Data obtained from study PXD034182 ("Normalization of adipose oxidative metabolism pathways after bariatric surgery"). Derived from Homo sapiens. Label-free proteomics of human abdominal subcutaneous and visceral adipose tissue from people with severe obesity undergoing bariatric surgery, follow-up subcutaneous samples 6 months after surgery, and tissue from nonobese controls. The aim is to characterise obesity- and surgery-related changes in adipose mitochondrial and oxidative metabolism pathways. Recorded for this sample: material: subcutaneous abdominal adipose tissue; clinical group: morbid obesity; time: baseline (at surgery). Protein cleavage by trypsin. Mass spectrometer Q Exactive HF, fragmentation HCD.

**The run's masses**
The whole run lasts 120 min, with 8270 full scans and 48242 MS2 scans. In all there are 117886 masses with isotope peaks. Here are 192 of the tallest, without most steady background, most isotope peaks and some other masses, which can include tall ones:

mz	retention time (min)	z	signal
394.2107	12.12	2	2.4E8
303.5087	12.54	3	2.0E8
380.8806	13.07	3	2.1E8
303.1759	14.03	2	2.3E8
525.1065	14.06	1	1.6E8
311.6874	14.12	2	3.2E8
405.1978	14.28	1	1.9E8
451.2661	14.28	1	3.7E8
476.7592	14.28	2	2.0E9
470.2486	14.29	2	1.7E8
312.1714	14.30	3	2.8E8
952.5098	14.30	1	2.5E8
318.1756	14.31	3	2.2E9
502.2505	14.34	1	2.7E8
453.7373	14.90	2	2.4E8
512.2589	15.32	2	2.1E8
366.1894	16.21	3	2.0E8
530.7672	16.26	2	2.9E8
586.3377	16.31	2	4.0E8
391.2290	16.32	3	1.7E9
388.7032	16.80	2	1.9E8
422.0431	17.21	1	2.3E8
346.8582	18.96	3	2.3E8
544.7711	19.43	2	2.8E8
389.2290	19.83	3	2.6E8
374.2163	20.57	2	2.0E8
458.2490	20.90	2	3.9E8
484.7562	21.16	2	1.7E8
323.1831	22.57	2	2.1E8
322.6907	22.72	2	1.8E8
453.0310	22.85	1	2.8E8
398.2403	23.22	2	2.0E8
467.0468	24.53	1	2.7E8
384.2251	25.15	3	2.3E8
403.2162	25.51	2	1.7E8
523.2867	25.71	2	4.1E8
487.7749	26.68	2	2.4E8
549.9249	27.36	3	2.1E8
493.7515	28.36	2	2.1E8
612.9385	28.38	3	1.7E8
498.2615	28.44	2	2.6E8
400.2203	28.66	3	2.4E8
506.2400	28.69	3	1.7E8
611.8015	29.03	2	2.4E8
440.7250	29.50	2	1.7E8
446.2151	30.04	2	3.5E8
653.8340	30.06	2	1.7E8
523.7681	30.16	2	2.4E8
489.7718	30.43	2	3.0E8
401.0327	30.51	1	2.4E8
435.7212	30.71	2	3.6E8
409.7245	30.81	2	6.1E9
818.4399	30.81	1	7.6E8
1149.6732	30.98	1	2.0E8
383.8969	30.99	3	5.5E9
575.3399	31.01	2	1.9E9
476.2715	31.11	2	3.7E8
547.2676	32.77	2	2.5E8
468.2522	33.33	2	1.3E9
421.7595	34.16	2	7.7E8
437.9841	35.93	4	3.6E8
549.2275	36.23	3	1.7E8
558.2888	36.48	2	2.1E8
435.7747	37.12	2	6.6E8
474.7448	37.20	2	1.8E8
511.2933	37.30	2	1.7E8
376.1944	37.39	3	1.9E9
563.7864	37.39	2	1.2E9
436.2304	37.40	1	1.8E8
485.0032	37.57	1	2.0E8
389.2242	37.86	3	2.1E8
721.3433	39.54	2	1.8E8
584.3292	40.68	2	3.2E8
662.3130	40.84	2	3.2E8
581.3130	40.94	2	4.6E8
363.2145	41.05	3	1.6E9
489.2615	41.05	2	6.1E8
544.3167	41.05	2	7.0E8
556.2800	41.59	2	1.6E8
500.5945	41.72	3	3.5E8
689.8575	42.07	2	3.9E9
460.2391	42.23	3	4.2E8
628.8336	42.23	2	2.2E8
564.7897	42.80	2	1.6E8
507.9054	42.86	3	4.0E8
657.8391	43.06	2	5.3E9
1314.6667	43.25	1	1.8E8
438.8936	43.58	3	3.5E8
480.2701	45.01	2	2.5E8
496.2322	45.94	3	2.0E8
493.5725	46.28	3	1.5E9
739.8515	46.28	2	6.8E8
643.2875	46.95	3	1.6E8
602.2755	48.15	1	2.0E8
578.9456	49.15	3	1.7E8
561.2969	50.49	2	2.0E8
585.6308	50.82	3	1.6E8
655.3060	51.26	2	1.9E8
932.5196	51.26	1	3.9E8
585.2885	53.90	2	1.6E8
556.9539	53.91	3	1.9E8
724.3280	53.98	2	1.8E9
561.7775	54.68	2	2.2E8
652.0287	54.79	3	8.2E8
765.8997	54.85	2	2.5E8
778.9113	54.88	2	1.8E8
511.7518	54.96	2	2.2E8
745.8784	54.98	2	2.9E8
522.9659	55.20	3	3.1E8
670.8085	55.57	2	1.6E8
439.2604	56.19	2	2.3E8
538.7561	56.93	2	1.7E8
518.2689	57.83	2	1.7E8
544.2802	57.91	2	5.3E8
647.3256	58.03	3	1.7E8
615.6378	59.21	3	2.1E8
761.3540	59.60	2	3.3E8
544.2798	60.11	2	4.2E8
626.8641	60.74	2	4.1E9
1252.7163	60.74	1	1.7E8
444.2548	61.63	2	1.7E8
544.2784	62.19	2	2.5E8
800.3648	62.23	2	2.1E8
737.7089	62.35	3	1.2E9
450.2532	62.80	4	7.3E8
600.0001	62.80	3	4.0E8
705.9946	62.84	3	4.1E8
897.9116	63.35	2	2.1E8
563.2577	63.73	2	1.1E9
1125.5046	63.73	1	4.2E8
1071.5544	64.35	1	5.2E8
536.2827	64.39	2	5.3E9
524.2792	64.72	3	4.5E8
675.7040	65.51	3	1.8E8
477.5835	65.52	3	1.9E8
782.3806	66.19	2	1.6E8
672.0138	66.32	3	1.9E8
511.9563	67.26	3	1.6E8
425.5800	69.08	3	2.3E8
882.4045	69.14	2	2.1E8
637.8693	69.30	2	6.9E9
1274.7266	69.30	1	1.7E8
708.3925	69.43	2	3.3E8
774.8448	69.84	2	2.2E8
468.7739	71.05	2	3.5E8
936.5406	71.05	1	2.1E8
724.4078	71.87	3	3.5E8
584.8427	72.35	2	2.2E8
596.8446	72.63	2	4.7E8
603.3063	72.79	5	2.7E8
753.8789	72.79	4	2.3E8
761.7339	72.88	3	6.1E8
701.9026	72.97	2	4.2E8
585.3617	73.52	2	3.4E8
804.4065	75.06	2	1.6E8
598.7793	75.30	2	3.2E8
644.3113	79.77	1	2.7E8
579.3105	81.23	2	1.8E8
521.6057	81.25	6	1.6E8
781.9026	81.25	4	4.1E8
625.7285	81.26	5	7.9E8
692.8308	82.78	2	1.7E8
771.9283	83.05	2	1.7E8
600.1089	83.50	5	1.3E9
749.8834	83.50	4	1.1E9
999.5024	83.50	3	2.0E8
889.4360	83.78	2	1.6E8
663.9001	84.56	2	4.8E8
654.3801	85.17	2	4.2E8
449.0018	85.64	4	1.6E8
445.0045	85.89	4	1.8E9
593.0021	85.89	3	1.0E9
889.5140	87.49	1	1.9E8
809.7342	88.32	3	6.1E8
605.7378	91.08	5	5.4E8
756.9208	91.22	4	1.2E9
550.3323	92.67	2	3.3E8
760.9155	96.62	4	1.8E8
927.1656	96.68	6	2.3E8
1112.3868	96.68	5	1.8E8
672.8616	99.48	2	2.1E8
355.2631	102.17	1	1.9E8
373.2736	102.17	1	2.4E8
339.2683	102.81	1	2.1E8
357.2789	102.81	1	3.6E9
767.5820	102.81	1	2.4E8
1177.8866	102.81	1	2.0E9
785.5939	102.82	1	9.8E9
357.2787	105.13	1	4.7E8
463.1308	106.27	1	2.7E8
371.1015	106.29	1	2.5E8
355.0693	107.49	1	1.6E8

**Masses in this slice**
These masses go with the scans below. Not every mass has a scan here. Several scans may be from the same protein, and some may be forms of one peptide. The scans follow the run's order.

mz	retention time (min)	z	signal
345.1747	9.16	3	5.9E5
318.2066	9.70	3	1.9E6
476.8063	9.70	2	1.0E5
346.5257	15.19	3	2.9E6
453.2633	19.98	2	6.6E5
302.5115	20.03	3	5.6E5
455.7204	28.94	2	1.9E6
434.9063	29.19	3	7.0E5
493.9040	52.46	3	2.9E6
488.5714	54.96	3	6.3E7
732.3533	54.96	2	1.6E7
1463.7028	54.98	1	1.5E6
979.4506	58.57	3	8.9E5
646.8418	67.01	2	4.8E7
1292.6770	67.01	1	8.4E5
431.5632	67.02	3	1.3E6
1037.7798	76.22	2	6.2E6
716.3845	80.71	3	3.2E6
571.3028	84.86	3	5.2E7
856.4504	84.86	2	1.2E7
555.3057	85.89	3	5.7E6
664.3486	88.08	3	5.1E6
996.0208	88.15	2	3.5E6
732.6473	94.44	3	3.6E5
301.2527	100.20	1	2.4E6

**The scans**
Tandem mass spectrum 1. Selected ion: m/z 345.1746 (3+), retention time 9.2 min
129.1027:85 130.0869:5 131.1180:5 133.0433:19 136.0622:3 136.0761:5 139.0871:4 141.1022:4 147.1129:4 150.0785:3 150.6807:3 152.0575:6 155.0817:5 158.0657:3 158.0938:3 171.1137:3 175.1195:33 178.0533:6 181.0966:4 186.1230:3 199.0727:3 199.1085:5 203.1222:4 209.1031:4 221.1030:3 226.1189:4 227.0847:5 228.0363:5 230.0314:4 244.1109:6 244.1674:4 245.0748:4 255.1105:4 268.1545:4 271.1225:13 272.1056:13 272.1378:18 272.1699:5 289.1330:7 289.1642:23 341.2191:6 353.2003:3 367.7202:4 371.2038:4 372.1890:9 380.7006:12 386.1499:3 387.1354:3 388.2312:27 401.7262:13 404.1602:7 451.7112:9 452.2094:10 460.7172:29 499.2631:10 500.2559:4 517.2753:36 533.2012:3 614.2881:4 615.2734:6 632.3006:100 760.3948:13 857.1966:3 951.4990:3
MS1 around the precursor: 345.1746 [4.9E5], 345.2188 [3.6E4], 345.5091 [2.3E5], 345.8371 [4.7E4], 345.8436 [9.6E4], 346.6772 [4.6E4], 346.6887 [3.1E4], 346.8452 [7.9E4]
Explained peaks:
mz,ion
175.1195,y1
289.1642,y2
388.2312,y3
517.2753,y4
632.3006,y5
760.3948,y6
380.7006,y6 2+
460.7172,y7 2+
158.0938,y1-NH3
272.1378,y2-NH3
371.2038,y3-NH3
499.2631,y4-H2O
614.2881,y5-H2O
615.2734,y5-NH3
372.1890,y6-NH3 2+
451.7112,y7-H2O 2+
452.2094,y7-NH3 2+
289.1330,int. C(cam)K
404.1602,int. C(cam)KD
533.2012,int. C(cam)KDE
133.0433,imm. C(cam)
Suggested sequence: IC(cam)KDEVNR - high
Source protein: Dystrophin (DMD, P11532)

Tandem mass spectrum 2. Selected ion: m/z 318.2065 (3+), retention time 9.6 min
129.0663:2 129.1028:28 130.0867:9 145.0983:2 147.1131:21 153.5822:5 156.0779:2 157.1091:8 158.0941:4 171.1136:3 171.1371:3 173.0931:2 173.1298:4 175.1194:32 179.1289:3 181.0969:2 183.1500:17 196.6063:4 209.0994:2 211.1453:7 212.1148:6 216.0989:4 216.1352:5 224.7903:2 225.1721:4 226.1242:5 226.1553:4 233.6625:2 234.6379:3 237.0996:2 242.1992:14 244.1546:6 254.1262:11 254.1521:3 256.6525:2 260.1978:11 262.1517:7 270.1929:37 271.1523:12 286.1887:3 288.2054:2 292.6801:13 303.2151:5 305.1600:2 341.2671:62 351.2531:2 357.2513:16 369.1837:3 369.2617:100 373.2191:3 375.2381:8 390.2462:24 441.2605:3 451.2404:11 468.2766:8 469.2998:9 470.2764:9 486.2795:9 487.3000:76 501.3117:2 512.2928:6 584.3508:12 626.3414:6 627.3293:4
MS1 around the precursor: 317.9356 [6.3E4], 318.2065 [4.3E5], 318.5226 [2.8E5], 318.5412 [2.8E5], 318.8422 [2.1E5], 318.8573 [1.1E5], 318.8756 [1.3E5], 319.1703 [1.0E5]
Explained peaks:
mz,ion
175.1194,y1
303.2151,y2
390.2462,y3
487.3000,y4
244.1546,y4 2+
584.3508,y5
292.6801,y5 2+
270.1929,b2
369.2617,b3
233.6625,b4 2+
157.1091,y1-H2O
158.0941,y1-NH3
286.1887,y2-NH3
373.2191,y3-NH3
470.2764,y4-NH3
351.2531,b3-H2O
242.1992,a2
341.2671,a3
216.1352,int. SK
Suggested sequence: RLVPPSKR - high
Source protein: EH domain-containing protein 2 (EHD2, Q9NZN4)

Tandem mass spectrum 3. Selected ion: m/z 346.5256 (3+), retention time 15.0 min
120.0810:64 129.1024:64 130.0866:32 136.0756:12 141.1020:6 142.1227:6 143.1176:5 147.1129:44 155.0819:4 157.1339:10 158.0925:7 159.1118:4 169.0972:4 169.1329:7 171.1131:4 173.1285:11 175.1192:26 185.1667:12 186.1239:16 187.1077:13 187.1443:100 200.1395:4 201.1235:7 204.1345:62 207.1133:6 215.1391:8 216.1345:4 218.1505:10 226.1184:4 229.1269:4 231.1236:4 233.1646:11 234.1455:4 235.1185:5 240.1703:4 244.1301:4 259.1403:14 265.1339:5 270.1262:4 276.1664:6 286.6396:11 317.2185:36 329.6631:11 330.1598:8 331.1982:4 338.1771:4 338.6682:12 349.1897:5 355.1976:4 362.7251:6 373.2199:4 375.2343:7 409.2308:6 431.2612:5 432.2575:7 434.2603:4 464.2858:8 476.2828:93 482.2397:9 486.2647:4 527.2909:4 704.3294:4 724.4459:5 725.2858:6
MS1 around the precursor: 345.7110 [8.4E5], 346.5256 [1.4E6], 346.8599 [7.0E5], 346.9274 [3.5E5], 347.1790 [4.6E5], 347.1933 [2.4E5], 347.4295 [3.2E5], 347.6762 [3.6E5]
Explained peaks:
mz,ion
147.1129,y1
204.1345,y2
317.2185,y3
159.1118,y3 2+
464.2858,y4
276.1664,y5 2+
129.1024,b2 2+
244.1301,b4 2+
130.0866,y1-NH3
186.1239,y2-H2O
187.1077,y2-NH3
240.1703,b2-NH3
355.1976,b3-NH3
704.3294,b6-NH3
120.0810,imm. F
Suggested sequence: KKDDSFLGK - high
Source protein: Alpha-parvin (PARVA, Q9NVD7)

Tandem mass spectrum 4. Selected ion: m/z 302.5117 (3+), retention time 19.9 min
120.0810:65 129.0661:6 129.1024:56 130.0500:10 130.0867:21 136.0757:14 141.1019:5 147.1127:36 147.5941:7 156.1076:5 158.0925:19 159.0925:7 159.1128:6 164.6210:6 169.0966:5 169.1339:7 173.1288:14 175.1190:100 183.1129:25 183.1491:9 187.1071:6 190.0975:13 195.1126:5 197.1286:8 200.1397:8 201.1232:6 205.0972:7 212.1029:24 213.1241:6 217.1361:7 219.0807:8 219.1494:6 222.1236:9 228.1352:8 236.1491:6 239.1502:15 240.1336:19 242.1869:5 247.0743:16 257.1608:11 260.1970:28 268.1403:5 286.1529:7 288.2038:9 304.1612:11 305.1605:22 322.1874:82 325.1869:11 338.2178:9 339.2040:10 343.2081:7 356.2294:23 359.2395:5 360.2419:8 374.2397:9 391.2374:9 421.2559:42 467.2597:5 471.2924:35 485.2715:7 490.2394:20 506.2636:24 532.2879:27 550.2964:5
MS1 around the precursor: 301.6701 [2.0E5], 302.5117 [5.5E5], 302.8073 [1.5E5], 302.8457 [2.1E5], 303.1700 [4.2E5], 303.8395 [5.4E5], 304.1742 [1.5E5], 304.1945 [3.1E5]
Explained peaks:
mz,ion
175.1190,y1
322.1874,y2
421.2559,y3
550.2964,y4
325.1869,y5 2+
257.1608,b2
356.2294,b3
485.2715,b4
158.0925,y1-NH3
305.1605,y2-NH3
532.2879,y4-H2O
239.1502,b2-H2O
240.1336,b2-NH3
120.0810,b2-H2O 2+
338.2178,b3-H2O
339.2040,b3-NH3
467.2597,b4-H2O
200.1397,int. QV-CO
228.1352,int. QV
Suggested sequence: KQVEVFR - high
Source protein: Proteasome activator complex subunit 2 (PSME2, Q9UL46)

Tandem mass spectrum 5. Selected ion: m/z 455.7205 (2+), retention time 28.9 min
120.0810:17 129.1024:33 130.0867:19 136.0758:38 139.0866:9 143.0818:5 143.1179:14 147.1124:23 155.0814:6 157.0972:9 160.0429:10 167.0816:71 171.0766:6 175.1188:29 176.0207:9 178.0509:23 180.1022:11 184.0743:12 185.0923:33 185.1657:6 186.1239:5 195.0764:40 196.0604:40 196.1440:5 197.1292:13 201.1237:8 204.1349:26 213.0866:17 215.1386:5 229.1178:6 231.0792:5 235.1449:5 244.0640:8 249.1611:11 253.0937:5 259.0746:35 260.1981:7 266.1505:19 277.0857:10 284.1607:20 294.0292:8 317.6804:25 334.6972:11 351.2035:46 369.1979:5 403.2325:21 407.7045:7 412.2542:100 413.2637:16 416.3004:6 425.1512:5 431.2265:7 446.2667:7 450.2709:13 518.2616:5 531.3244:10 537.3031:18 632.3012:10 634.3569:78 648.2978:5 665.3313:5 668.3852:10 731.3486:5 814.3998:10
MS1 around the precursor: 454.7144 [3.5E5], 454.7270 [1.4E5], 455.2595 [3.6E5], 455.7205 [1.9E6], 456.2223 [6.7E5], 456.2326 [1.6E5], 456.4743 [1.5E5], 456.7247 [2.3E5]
Explained peaks:
mz,ion
147.1124,y1
204.1349,y2
351.2035,y3
450.2709,y4
537.3031,y5
634.3569,y6
317.6804,y6 2+
277.0857,b2
129.1024,y1-H2O
130.0867,y1-NH3
186.1239,y2-H2O
213.0866,b2-CH4SO
259.0746,b2-H2O
266.1505,int. PSV-H2O
284.1607,int. PSV
431.2265,int. PSVF
120.0810,imm. F
Suggested sequence: EM(ox)PSVFGK - high
Source protein: EH domain-containing protein 2 (EHD2, Q9NZN4) (or a close relative)

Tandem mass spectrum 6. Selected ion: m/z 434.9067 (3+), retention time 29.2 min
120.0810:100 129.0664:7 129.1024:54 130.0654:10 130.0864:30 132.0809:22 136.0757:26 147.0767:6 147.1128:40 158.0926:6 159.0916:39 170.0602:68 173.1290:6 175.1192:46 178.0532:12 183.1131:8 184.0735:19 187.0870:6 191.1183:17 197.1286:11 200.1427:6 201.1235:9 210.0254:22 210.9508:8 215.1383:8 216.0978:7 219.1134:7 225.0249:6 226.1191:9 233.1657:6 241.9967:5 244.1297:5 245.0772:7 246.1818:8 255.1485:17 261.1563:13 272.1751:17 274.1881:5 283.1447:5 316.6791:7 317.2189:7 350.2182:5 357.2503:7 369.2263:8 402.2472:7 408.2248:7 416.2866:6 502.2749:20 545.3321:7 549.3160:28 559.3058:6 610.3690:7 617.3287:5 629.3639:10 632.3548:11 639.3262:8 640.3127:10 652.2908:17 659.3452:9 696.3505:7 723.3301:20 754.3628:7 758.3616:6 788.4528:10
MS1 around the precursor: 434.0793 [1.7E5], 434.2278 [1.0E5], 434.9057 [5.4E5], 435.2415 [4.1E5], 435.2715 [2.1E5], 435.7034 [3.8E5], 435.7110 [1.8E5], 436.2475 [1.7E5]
Explained peaks:
mz,ion
147.1128,y1
246.1818,y2
317.2189,y3
416.2866,y4
545.3321,y5
788.4528,y7
502.2749,y9 2+
129.1024,y1-H2O
130.0864,y1-NH3
272.1751,a2
159.0916,imm. W
Suggested sequence: WISQDKEVAVK - high
Source protein: Mitogen-activated protein kinase kinase kinase 20 (MAP3K20, Q9NYL2)

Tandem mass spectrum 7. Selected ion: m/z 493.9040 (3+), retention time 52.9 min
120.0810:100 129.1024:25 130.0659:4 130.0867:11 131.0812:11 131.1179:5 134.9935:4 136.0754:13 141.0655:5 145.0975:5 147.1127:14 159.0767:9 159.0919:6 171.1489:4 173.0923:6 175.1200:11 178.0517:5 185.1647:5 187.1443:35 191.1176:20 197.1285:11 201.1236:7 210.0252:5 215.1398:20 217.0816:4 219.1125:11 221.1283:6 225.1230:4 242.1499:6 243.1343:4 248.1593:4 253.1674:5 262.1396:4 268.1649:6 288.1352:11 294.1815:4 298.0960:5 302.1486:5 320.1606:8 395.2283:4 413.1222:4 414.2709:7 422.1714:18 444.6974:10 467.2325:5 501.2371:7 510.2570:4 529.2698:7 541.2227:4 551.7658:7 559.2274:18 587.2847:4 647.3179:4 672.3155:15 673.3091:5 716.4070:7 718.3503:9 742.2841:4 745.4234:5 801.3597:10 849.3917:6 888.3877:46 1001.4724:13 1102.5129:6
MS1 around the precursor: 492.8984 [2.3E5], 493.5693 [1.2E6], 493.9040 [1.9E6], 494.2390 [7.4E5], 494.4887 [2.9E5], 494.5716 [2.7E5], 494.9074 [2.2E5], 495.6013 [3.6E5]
Explained peaks:
mz,ion
147.1127,y1
248.1593,y2
395.2283,y3
510.2570,y4
647.3179,y5
718.3503,y6
849.3917,y7
129.1024,y1-H2O
130.0867,y1-NH3
120.0810,imm. F
Suggested sequence: M(ox)QELLMAHDFTK - fairly high / MQELLM(ox)AHDFTK - very low
The site of the modification is ambiguous.
Source protein: EH domain-containing protein 2 (EHD2, Q9NZN4)
Probably mixed in: GTFATLSELHC(cam)DK, charge 3, m/z 493.57; its peaks: b2 159.0767, y2 262.1396, y3 422.1714, y4 559.2274, y5 672.3155, y6 801.3597, y7 888.3877, y8 1001.4724, y9 1102.5129

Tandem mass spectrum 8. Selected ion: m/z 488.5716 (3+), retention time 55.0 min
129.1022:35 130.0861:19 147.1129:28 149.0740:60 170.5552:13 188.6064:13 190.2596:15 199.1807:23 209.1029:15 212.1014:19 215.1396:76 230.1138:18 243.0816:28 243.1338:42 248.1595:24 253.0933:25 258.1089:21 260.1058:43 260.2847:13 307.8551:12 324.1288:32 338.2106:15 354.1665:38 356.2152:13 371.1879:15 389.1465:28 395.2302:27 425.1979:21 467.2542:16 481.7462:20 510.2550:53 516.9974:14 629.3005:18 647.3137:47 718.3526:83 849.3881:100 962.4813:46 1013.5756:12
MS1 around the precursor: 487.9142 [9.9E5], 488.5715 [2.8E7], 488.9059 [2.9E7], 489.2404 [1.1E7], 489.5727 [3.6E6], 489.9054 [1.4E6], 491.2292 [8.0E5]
Relative to scan 7, this peptide measures about 16.00 Da lighter. Recurring here: that scan's y1, y2, y3, y4, y5, y6 and y7.
Explained peaks:
mz,ion
147.1129,y1
248.1595,y2
395.2302,y3
510.2550,y4
647.3137,y5
718.3526,y6
849.3881,y7
425.1979,y7 2+
962.4813,y8
481.7462,y8 2+
260.1058,b2
389.1465,b3
129.1022,y1-H2O
130.0861,y1-NH3
629.3005,y5-H2O
243.0816,b2-NH3
209.1029,int. AH
215.1396,int. EL-CO
230.1138,int. QE-CO
243.1338,int. EL
253.0933,int. HD
258.1089,int. QE
324.1288,int. AHD
356.2152,int. ELL
Suggested sequence: MQELLMAHDFTK - high
Source protein: EH domain-containing protein 2 (EHD2, Q9NZN4)

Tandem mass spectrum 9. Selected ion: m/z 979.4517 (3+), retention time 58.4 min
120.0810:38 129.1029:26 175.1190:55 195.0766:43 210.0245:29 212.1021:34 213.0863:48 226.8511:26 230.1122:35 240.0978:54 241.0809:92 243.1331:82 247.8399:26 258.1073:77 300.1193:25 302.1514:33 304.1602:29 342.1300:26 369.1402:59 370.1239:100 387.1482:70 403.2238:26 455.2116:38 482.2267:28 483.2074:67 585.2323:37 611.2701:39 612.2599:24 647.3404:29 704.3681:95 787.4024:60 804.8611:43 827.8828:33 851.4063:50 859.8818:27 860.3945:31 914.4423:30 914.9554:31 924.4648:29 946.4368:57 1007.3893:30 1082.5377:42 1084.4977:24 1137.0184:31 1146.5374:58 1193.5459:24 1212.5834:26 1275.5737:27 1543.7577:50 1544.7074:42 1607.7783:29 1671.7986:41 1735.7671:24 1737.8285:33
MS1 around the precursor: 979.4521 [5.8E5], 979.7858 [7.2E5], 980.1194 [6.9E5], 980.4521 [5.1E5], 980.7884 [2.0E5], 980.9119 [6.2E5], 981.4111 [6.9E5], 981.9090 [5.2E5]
Explained peaks:
mz,ion
175.1190,y1
304.1602,y2
403.2238,y3
647.3404,y5
704.3681,y6
851.4063,y7
1146.5374,y10
1275.5737,y11
1735.7671,y16
946.4368,y18 2+
258.1073,b2
387.1482,b3
787.4024,y7-CH4SO
924.4648,y8-CH4SO
1082.5377,y10-CH4SO
859.8818,y16-NH3 2+
914.4423,y18-CH4SO 2+
240.0978,b2-H2O
241.0809,b2-NH3
369.1402,b3-H2O
370.1239,b3-NH3
482.2267,b4-H2O
483.2074,b4-NH3
611.2701,b5-H2O
230.1122,a2
243.1331,int. EL
120.0810,imm. F
Suggested sequence: QEELESTEVGVQGGAFEGTHM(ox)GPFVER - fairly high
Source protein: EH domain-containing protein 2 (EHD2, Q9NZN4)

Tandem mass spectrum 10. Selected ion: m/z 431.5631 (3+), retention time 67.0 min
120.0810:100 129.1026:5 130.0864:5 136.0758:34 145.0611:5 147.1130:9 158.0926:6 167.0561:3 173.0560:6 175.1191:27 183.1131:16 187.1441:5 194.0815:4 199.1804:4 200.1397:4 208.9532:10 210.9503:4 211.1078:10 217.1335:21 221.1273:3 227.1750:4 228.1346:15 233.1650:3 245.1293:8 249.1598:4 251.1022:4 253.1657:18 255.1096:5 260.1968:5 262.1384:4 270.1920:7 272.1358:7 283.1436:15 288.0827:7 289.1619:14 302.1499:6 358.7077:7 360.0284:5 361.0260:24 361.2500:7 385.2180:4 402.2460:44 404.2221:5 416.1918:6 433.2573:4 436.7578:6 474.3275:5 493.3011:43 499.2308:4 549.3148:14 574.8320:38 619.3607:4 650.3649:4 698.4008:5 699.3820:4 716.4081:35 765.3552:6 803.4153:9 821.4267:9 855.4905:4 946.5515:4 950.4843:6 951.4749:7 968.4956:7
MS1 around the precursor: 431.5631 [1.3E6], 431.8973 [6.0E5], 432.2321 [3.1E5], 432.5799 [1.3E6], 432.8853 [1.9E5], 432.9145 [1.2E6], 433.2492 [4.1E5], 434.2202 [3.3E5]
Explained peaks:
mz,ion
175.1191,y1
289.1619,y2
402.2460,y3
549.3148,y4
650.3649,y5
821.4267,y7
968.4956,y8
228.1346,b2
158.0926,y1-NH3
272.1358,y2-NH3
385.2180,y3-NH3
803.4153,y7-H2O
950.4843,y8-H2O
951.4749,y8-NH3
211.1078,b2-NH3
200.1397,a2
302.1499,int. PFG
416.1918,int. NPFG
120.0810,imm. F
Suggested sequence: LNPFGNTFLNR - high
Source protein: EH domain-containing protein 2 (EHD2, Q9NZN4)

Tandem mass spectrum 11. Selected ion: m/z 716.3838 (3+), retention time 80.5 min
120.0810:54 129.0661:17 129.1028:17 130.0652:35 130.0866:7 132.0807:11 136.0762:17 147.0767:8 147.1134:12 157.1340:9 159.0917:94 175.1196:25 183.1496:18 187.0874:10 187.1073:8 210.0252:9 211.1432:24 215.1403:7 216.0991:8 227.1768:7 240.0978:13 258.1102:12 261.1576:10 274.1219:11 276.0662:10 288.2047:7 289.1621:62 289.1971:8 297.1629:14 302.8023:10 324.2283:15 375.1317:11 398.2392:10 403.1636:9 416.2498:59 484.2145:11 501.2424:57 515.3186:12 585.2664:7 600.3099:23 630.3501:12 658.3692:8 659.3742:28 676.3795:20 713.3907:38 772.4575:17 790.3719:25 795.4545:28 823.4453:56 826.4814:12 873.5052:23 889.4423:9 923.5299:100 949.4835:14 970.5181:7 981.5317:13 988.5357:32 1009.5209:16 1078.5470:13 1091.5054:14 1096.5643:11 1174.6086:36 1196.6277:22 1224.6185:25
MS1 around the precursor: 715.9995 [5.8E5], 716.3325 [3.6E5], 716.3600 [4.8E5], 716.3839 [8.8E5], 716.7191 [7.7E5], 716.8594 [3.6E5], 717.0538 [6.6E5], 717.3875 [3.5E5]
Explained peaks:
mz,ion
175.1196,y1
289.1621,y2
501.2424,y4
600.3099,y5
713.3907,y6
826.4814,y7
923.5299,y8
676.3795,b6
823.4453,b7
1009.5209,b8
1096.5643,b9
1224.6185,b10
484.2145,y4-NH3
120.0810,b2-NH3 2+
658.3692,b6-H2O
1078.5470,b9-H2O
795.4545,a7
981.5317,a8
1196.6277,a10
183.1496,int. PL-CO
211.1432,int. PL
216.0991,int. SQ
227.1768,int. LL
324.2283,int. PLL
136.0762,imm. Y
159.0917,imm. W
Suggested sequence: RVYIGSFWSQPLLVPDNR - high
Source protein: EH domain-containing protein 2 (EHD2, Q9NZN4)

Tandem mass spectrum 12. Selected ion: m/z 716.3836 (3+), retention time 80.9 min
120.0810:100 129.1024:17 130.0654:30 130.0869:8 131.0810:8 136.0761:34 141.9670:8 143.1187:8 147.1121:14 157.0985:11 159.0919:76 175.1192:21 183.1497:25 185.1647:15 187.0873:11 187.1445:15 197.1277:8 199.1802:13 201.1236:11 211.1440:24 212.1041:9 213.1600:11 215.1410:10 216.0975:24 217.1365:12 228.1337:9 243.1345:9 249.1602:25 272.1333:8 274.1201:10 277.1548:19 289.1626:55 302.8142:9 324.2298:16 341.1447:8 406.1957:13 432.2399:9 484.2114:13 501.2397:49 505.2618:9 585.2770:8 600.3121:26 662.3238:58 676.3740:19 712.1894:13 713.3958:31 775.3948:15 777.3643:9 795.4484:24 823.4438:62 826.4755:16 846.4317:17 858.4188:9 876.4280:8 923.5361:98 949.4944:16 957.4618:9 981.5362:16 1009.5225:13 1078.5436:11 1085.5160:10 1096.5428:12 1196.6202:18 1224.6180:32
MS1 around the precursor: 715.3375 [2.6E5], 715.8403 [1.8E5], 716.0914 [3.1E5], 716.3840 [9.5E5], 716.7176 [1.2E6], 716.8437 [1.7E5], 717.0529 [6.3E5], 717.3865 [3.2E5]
The same precursor as scan 11 and at about the same time. The peaks in common include that scan's b10, y1, y2, y4, y5, y6, y7 and y8.
Explained peaks:
mz,ion
175.1192,y1
289.1626,y2
501.2397,y4
600.3121,y5
713.3958,y6
826.4755,y7
923.5361,y8
676.3740,b6
823.4438,b7
1009.5225,b8
505.2618,b8 2+
1096.5428,b9
1224.6180,b10
272.1333,y2-NH3
484.2114,y4-NH3
120.0810,b2-NH3 2+
1078.5436,b9-H2O
795.4484,a7
1196.6202,a10
183.1497,int. PL-CO
185.1647,int. LV-CO
197.1277,int. VP
211.1440,int. PL
213.1600,int. LV
216.0975,int. SQ
249.1602,int. YI-CO
274.1201,int. WS
277.1548,int. YI
324.2298,int. PLL
136.0761,imm. Y
159.0919,imm. W
Suggested sequence: RVYIGSFWSQPLLVPDNR - high
Source protein: EH domain-containing protein 2 (EHD2, Q9NZN4)

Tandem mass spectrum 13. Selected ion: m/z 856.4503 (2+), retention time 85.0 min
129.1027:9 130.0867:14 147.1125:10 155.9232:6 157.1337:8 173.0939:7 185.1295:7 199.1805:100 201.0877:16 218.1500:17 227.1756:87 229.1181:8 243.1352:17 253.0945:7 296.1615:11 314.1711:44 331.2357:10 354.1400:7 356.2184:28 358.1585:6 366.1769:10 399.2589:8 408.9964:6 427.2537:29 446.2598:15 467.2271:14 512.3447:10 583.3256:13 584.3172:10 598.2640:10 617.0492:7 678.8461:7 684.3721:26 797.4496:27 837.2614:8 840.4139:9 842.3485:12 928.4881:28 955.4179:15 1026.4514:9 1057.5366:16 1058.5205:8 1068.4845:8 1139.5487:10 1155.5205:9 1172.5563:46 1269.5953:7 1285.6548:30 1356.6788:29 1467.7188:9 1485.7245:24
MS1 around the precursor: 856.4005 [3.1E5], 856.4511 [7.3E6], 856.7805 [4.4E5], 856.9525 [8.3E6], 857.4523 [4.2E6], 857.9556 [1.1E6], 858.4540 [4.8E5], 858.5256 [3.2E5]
Explained peaks:
mz,ion
147.1125,y1
218.1500,y2
331.2357,y3
446.2598,y4
583.3256,y5
684.3721,y6
797.4496,y7
928.4881,y8
1057.5366,y9
1172.5563,y10
1285.6548,y11
1356.6788,y12
678.8461,y12 2+
1485.7245,y13
227.1756,b2
356.2184,b3
427.2537,b4
129.1027,y1-H2O
130.0867,y1-NH3
1155.5205,y10-NH3
1467.7188,y13-H2O
199.1805,a2
399.2589,a4
157.1337,int. AL-CO
173.0939,int. EA-CO
185.1295,int. AL
201.0877,int. EA
229.1181,int. LD
243.1352,int. LE
253.0945,int. HD
296.1615,int. LEA-H2O
314.1711,int. LEA
354.1400,int. THD
358.1585,int. LDE
366.1769,int. HDI
467.2271,int. LTHD
Suggested sequence: LLEALDEMLTHDIAK - high
Source protein: EH domain-containing protein 2 (EHD2, Q9NZN4)

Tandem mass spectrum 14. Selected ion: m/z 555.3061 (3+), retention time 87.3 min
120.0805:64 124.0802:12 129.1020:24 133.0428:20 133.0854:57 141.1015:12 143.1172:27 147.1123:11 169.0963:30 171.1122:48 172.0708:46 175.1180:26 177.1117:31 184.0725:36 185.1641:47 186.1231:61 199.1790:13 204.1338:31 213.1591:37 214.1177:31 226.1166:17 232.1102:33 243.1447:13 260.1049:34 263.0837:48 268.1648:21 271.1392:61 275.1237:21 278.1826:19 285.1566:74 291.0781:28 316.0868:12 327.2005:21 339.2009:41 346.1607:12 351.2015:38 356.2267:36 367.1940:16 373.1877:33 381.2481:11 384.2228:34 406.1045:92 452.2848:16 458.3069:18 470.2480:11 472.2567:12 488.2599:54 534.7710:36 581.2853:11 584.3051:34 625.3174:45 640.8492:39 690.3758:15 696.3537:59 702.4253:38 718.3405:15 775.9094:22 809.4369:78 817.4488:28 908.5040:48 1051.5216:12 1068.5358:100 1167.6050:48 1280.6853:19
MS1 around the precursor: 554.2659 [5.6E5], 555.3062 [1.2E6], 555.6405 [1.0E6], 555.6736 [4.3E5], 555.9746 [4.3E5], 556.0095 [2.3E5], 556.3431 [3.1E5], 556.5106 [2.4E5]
Explained peaks:
mz,ion
175.1180,y1
458.3069,y4
278.1826,y5 2+
702.4253,y6
817.4488,y7
1280.6853,y11
640.8492,y11 2+
690.3758,y12 2+
120.0805,imm. F
Suggested sequence: QRVSRGYDFPAVLR - fairly high
Source protein: EH domain-containing protein 2 (EHD2, Q9NZN4)

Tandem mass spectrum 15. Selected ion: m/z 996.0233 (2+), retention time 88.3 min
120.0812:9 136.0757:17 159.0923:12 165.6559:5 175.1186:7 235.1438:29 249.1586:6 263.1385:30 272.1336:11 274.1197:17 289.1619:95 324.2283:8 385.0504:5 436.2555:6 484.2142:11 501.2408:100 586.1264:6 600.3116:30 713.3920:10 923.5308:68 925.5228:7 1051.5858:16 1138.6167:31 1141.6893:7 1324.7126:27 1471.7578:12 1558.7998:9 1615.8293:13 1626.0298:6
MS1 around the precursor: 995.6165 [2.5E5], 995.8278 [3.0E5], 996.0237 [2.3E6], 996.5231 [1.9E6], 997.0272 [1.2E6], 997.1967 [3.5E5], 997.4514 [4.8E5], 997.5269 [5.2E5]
Compared with scan 12, this peptide measures about 156.10 Da lighter. Recurring here: scan 12's y1, y2, y4, y5, y6 and y8.
Explained peaks:
mz,ion
175.1186,y1
289.1619,y2
501.2408,y4
600.3116,y5
713.3920,y6
923.5308,y8
1051.5858,y9
1138.6167,y10
1471.7578,y12
1558.7998,y13
1615.8293,y14
263.1385,b2
272.1336,y2-NH3
484.2142,y4-NH3
235.1438,a2
274.1197,int. WS
324.2283,int. PLL
120.0812,imm. F
136.0757,imm. Y
159.0923,imm. W
Suggested sequence: VYIGSFWSQPLLVPDNR - high
Source protein: EH domain-containing protein 2 (EHD2, Q9NZN4)

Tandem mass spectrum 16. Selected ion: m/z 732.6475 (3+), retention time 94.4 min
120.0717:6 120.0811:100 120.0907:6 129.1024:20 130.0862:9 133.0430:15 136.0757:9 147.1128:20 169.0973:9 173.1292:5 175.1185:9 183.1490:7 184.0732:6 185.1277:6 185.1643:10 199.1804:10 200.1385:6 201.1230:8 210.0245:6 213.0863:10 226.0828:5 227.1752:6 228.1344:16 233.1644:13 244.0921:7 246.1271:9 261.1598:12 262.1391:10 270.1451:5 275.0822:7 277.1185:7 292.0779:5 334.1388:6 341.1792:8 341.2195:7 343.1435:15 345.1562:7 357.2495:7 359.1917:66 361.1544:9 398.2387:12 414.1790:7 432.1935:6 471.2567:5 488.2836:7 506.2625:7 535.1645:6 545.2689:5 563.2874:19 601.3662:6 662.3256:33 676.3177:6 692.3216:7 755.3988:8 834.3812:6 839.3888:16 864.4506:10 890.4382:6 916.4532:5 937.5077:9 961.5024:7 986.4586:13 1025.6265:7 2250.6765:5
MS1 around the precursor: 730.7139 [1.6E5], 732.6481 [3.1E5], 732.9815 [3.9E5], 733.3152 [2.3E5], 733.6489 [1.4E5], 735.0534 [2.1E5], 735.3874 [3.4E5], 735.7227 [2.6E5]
Explained peaks:
mz,ion
147.1128,y1
262.1391,y2
359.1917,y3
506.2625,y4
563.2874,y5
692.3216,y6
839.3888,y7
986.4586,y8
201.1230,b2
361.1544,b3
545.2689,b5
676.3177,b6
129.1024,y1-H2O
130.0862,y1-NH3
341.1792,y3-H2O
343.1435,b3-H2O
173.1292,a2
185.1277,int. IA
213.0863,int. PD
226.0828,int. NE-H2O
244.0921,int. NE
275.0822,int. C(cam)N
277.1185,int. EF
292.0779,int. MC(cam)
334.1388,int. FEG
345.1562,int. C(cam)IA
432.1935,int. SC(cam)IA
535.1645,int. MC(cam)NE
120.0811,imm. F
133.0430,imm. C(cam)
Suggested sequence: LSC(cam)IAMMC(cam)NEFFEGFPDK - high
Source protein: Protein S100-A4 (S100A4, P26447)

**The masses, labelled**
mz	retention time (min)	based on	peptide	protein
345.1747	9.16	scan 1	IC(cam)KDEVNR	DMD
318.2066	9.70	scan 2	RLVPPSKR	EHD2
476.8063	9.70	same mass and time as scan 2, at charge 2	RLVPPSKR	EHD2
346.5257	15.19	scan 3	KKDDSFLGK	PARVA
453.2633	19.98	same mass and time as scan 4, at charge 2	KQVEVFR	PSME2
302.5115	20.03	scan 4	KQVEVFR	PSME2
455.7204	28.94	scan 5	EM(ox)PSVFGK	EHD2 (or a close relative)
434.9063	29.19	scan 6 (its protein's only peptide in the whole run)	WISQDKEVAVK	MAP3K20 (rests on one peptide)
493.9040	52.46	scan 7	M(ox)QELLMAHDFTK (site uncertain)	EHD2
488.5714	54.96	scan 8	MQELLMAHDFTK	EHD2
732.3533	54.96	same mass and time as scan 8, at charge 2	MQELLMAHDFTK	EHD2
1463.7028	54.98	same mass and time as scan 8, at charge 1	MQELLMAHDFTK	EHD2
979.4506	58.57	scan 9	QEELESTEVGVQGGAFEGTHM(ox)GPFVER	EHD2
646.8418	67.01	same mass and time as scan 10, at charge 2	LNPFGNTFLNR	EHD2
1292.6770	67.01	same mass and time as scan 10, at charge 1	LNPFGNTFLNR	EHD2
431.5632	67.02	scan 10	LNPFGNTFLNR	EHD2
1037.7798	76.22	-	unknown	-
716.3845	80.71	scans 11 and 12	RVYIGSFWSQPLLVPDNR	EHD2
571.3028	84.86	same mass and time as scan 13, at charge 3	LLEALDEMLTHDIAK	EHD2
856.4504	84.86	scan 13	LLEALDEMLTHDIAK	EHD2
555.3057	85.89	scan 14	QRVSRGYDFPAVLR	EHD2
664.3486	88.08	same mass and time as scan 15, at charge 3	VYIGSFWSQPLLVPDNR	EHD2
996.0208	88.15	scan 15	VYIGSFWSQPLLVPDNR	EHD2
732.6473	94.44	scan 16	LSC(cam)IAMMC(cam)NEFFEGFPDK	S100A4
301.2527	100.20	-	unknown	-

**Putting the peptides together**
- Scans 2, 5, 7, 8, 9, 10, 11, 12, 13, 14 and 15: 9 peptides of EH domain-containing protein 2 (EHD2, Q9NZN4). These scans cover residues 125-135, 163-176, 251-268, 317-324, 359-370, 378-392, 399-425 and 529-536 of its 543 residues. 1 of the peptides could also come from a close relative.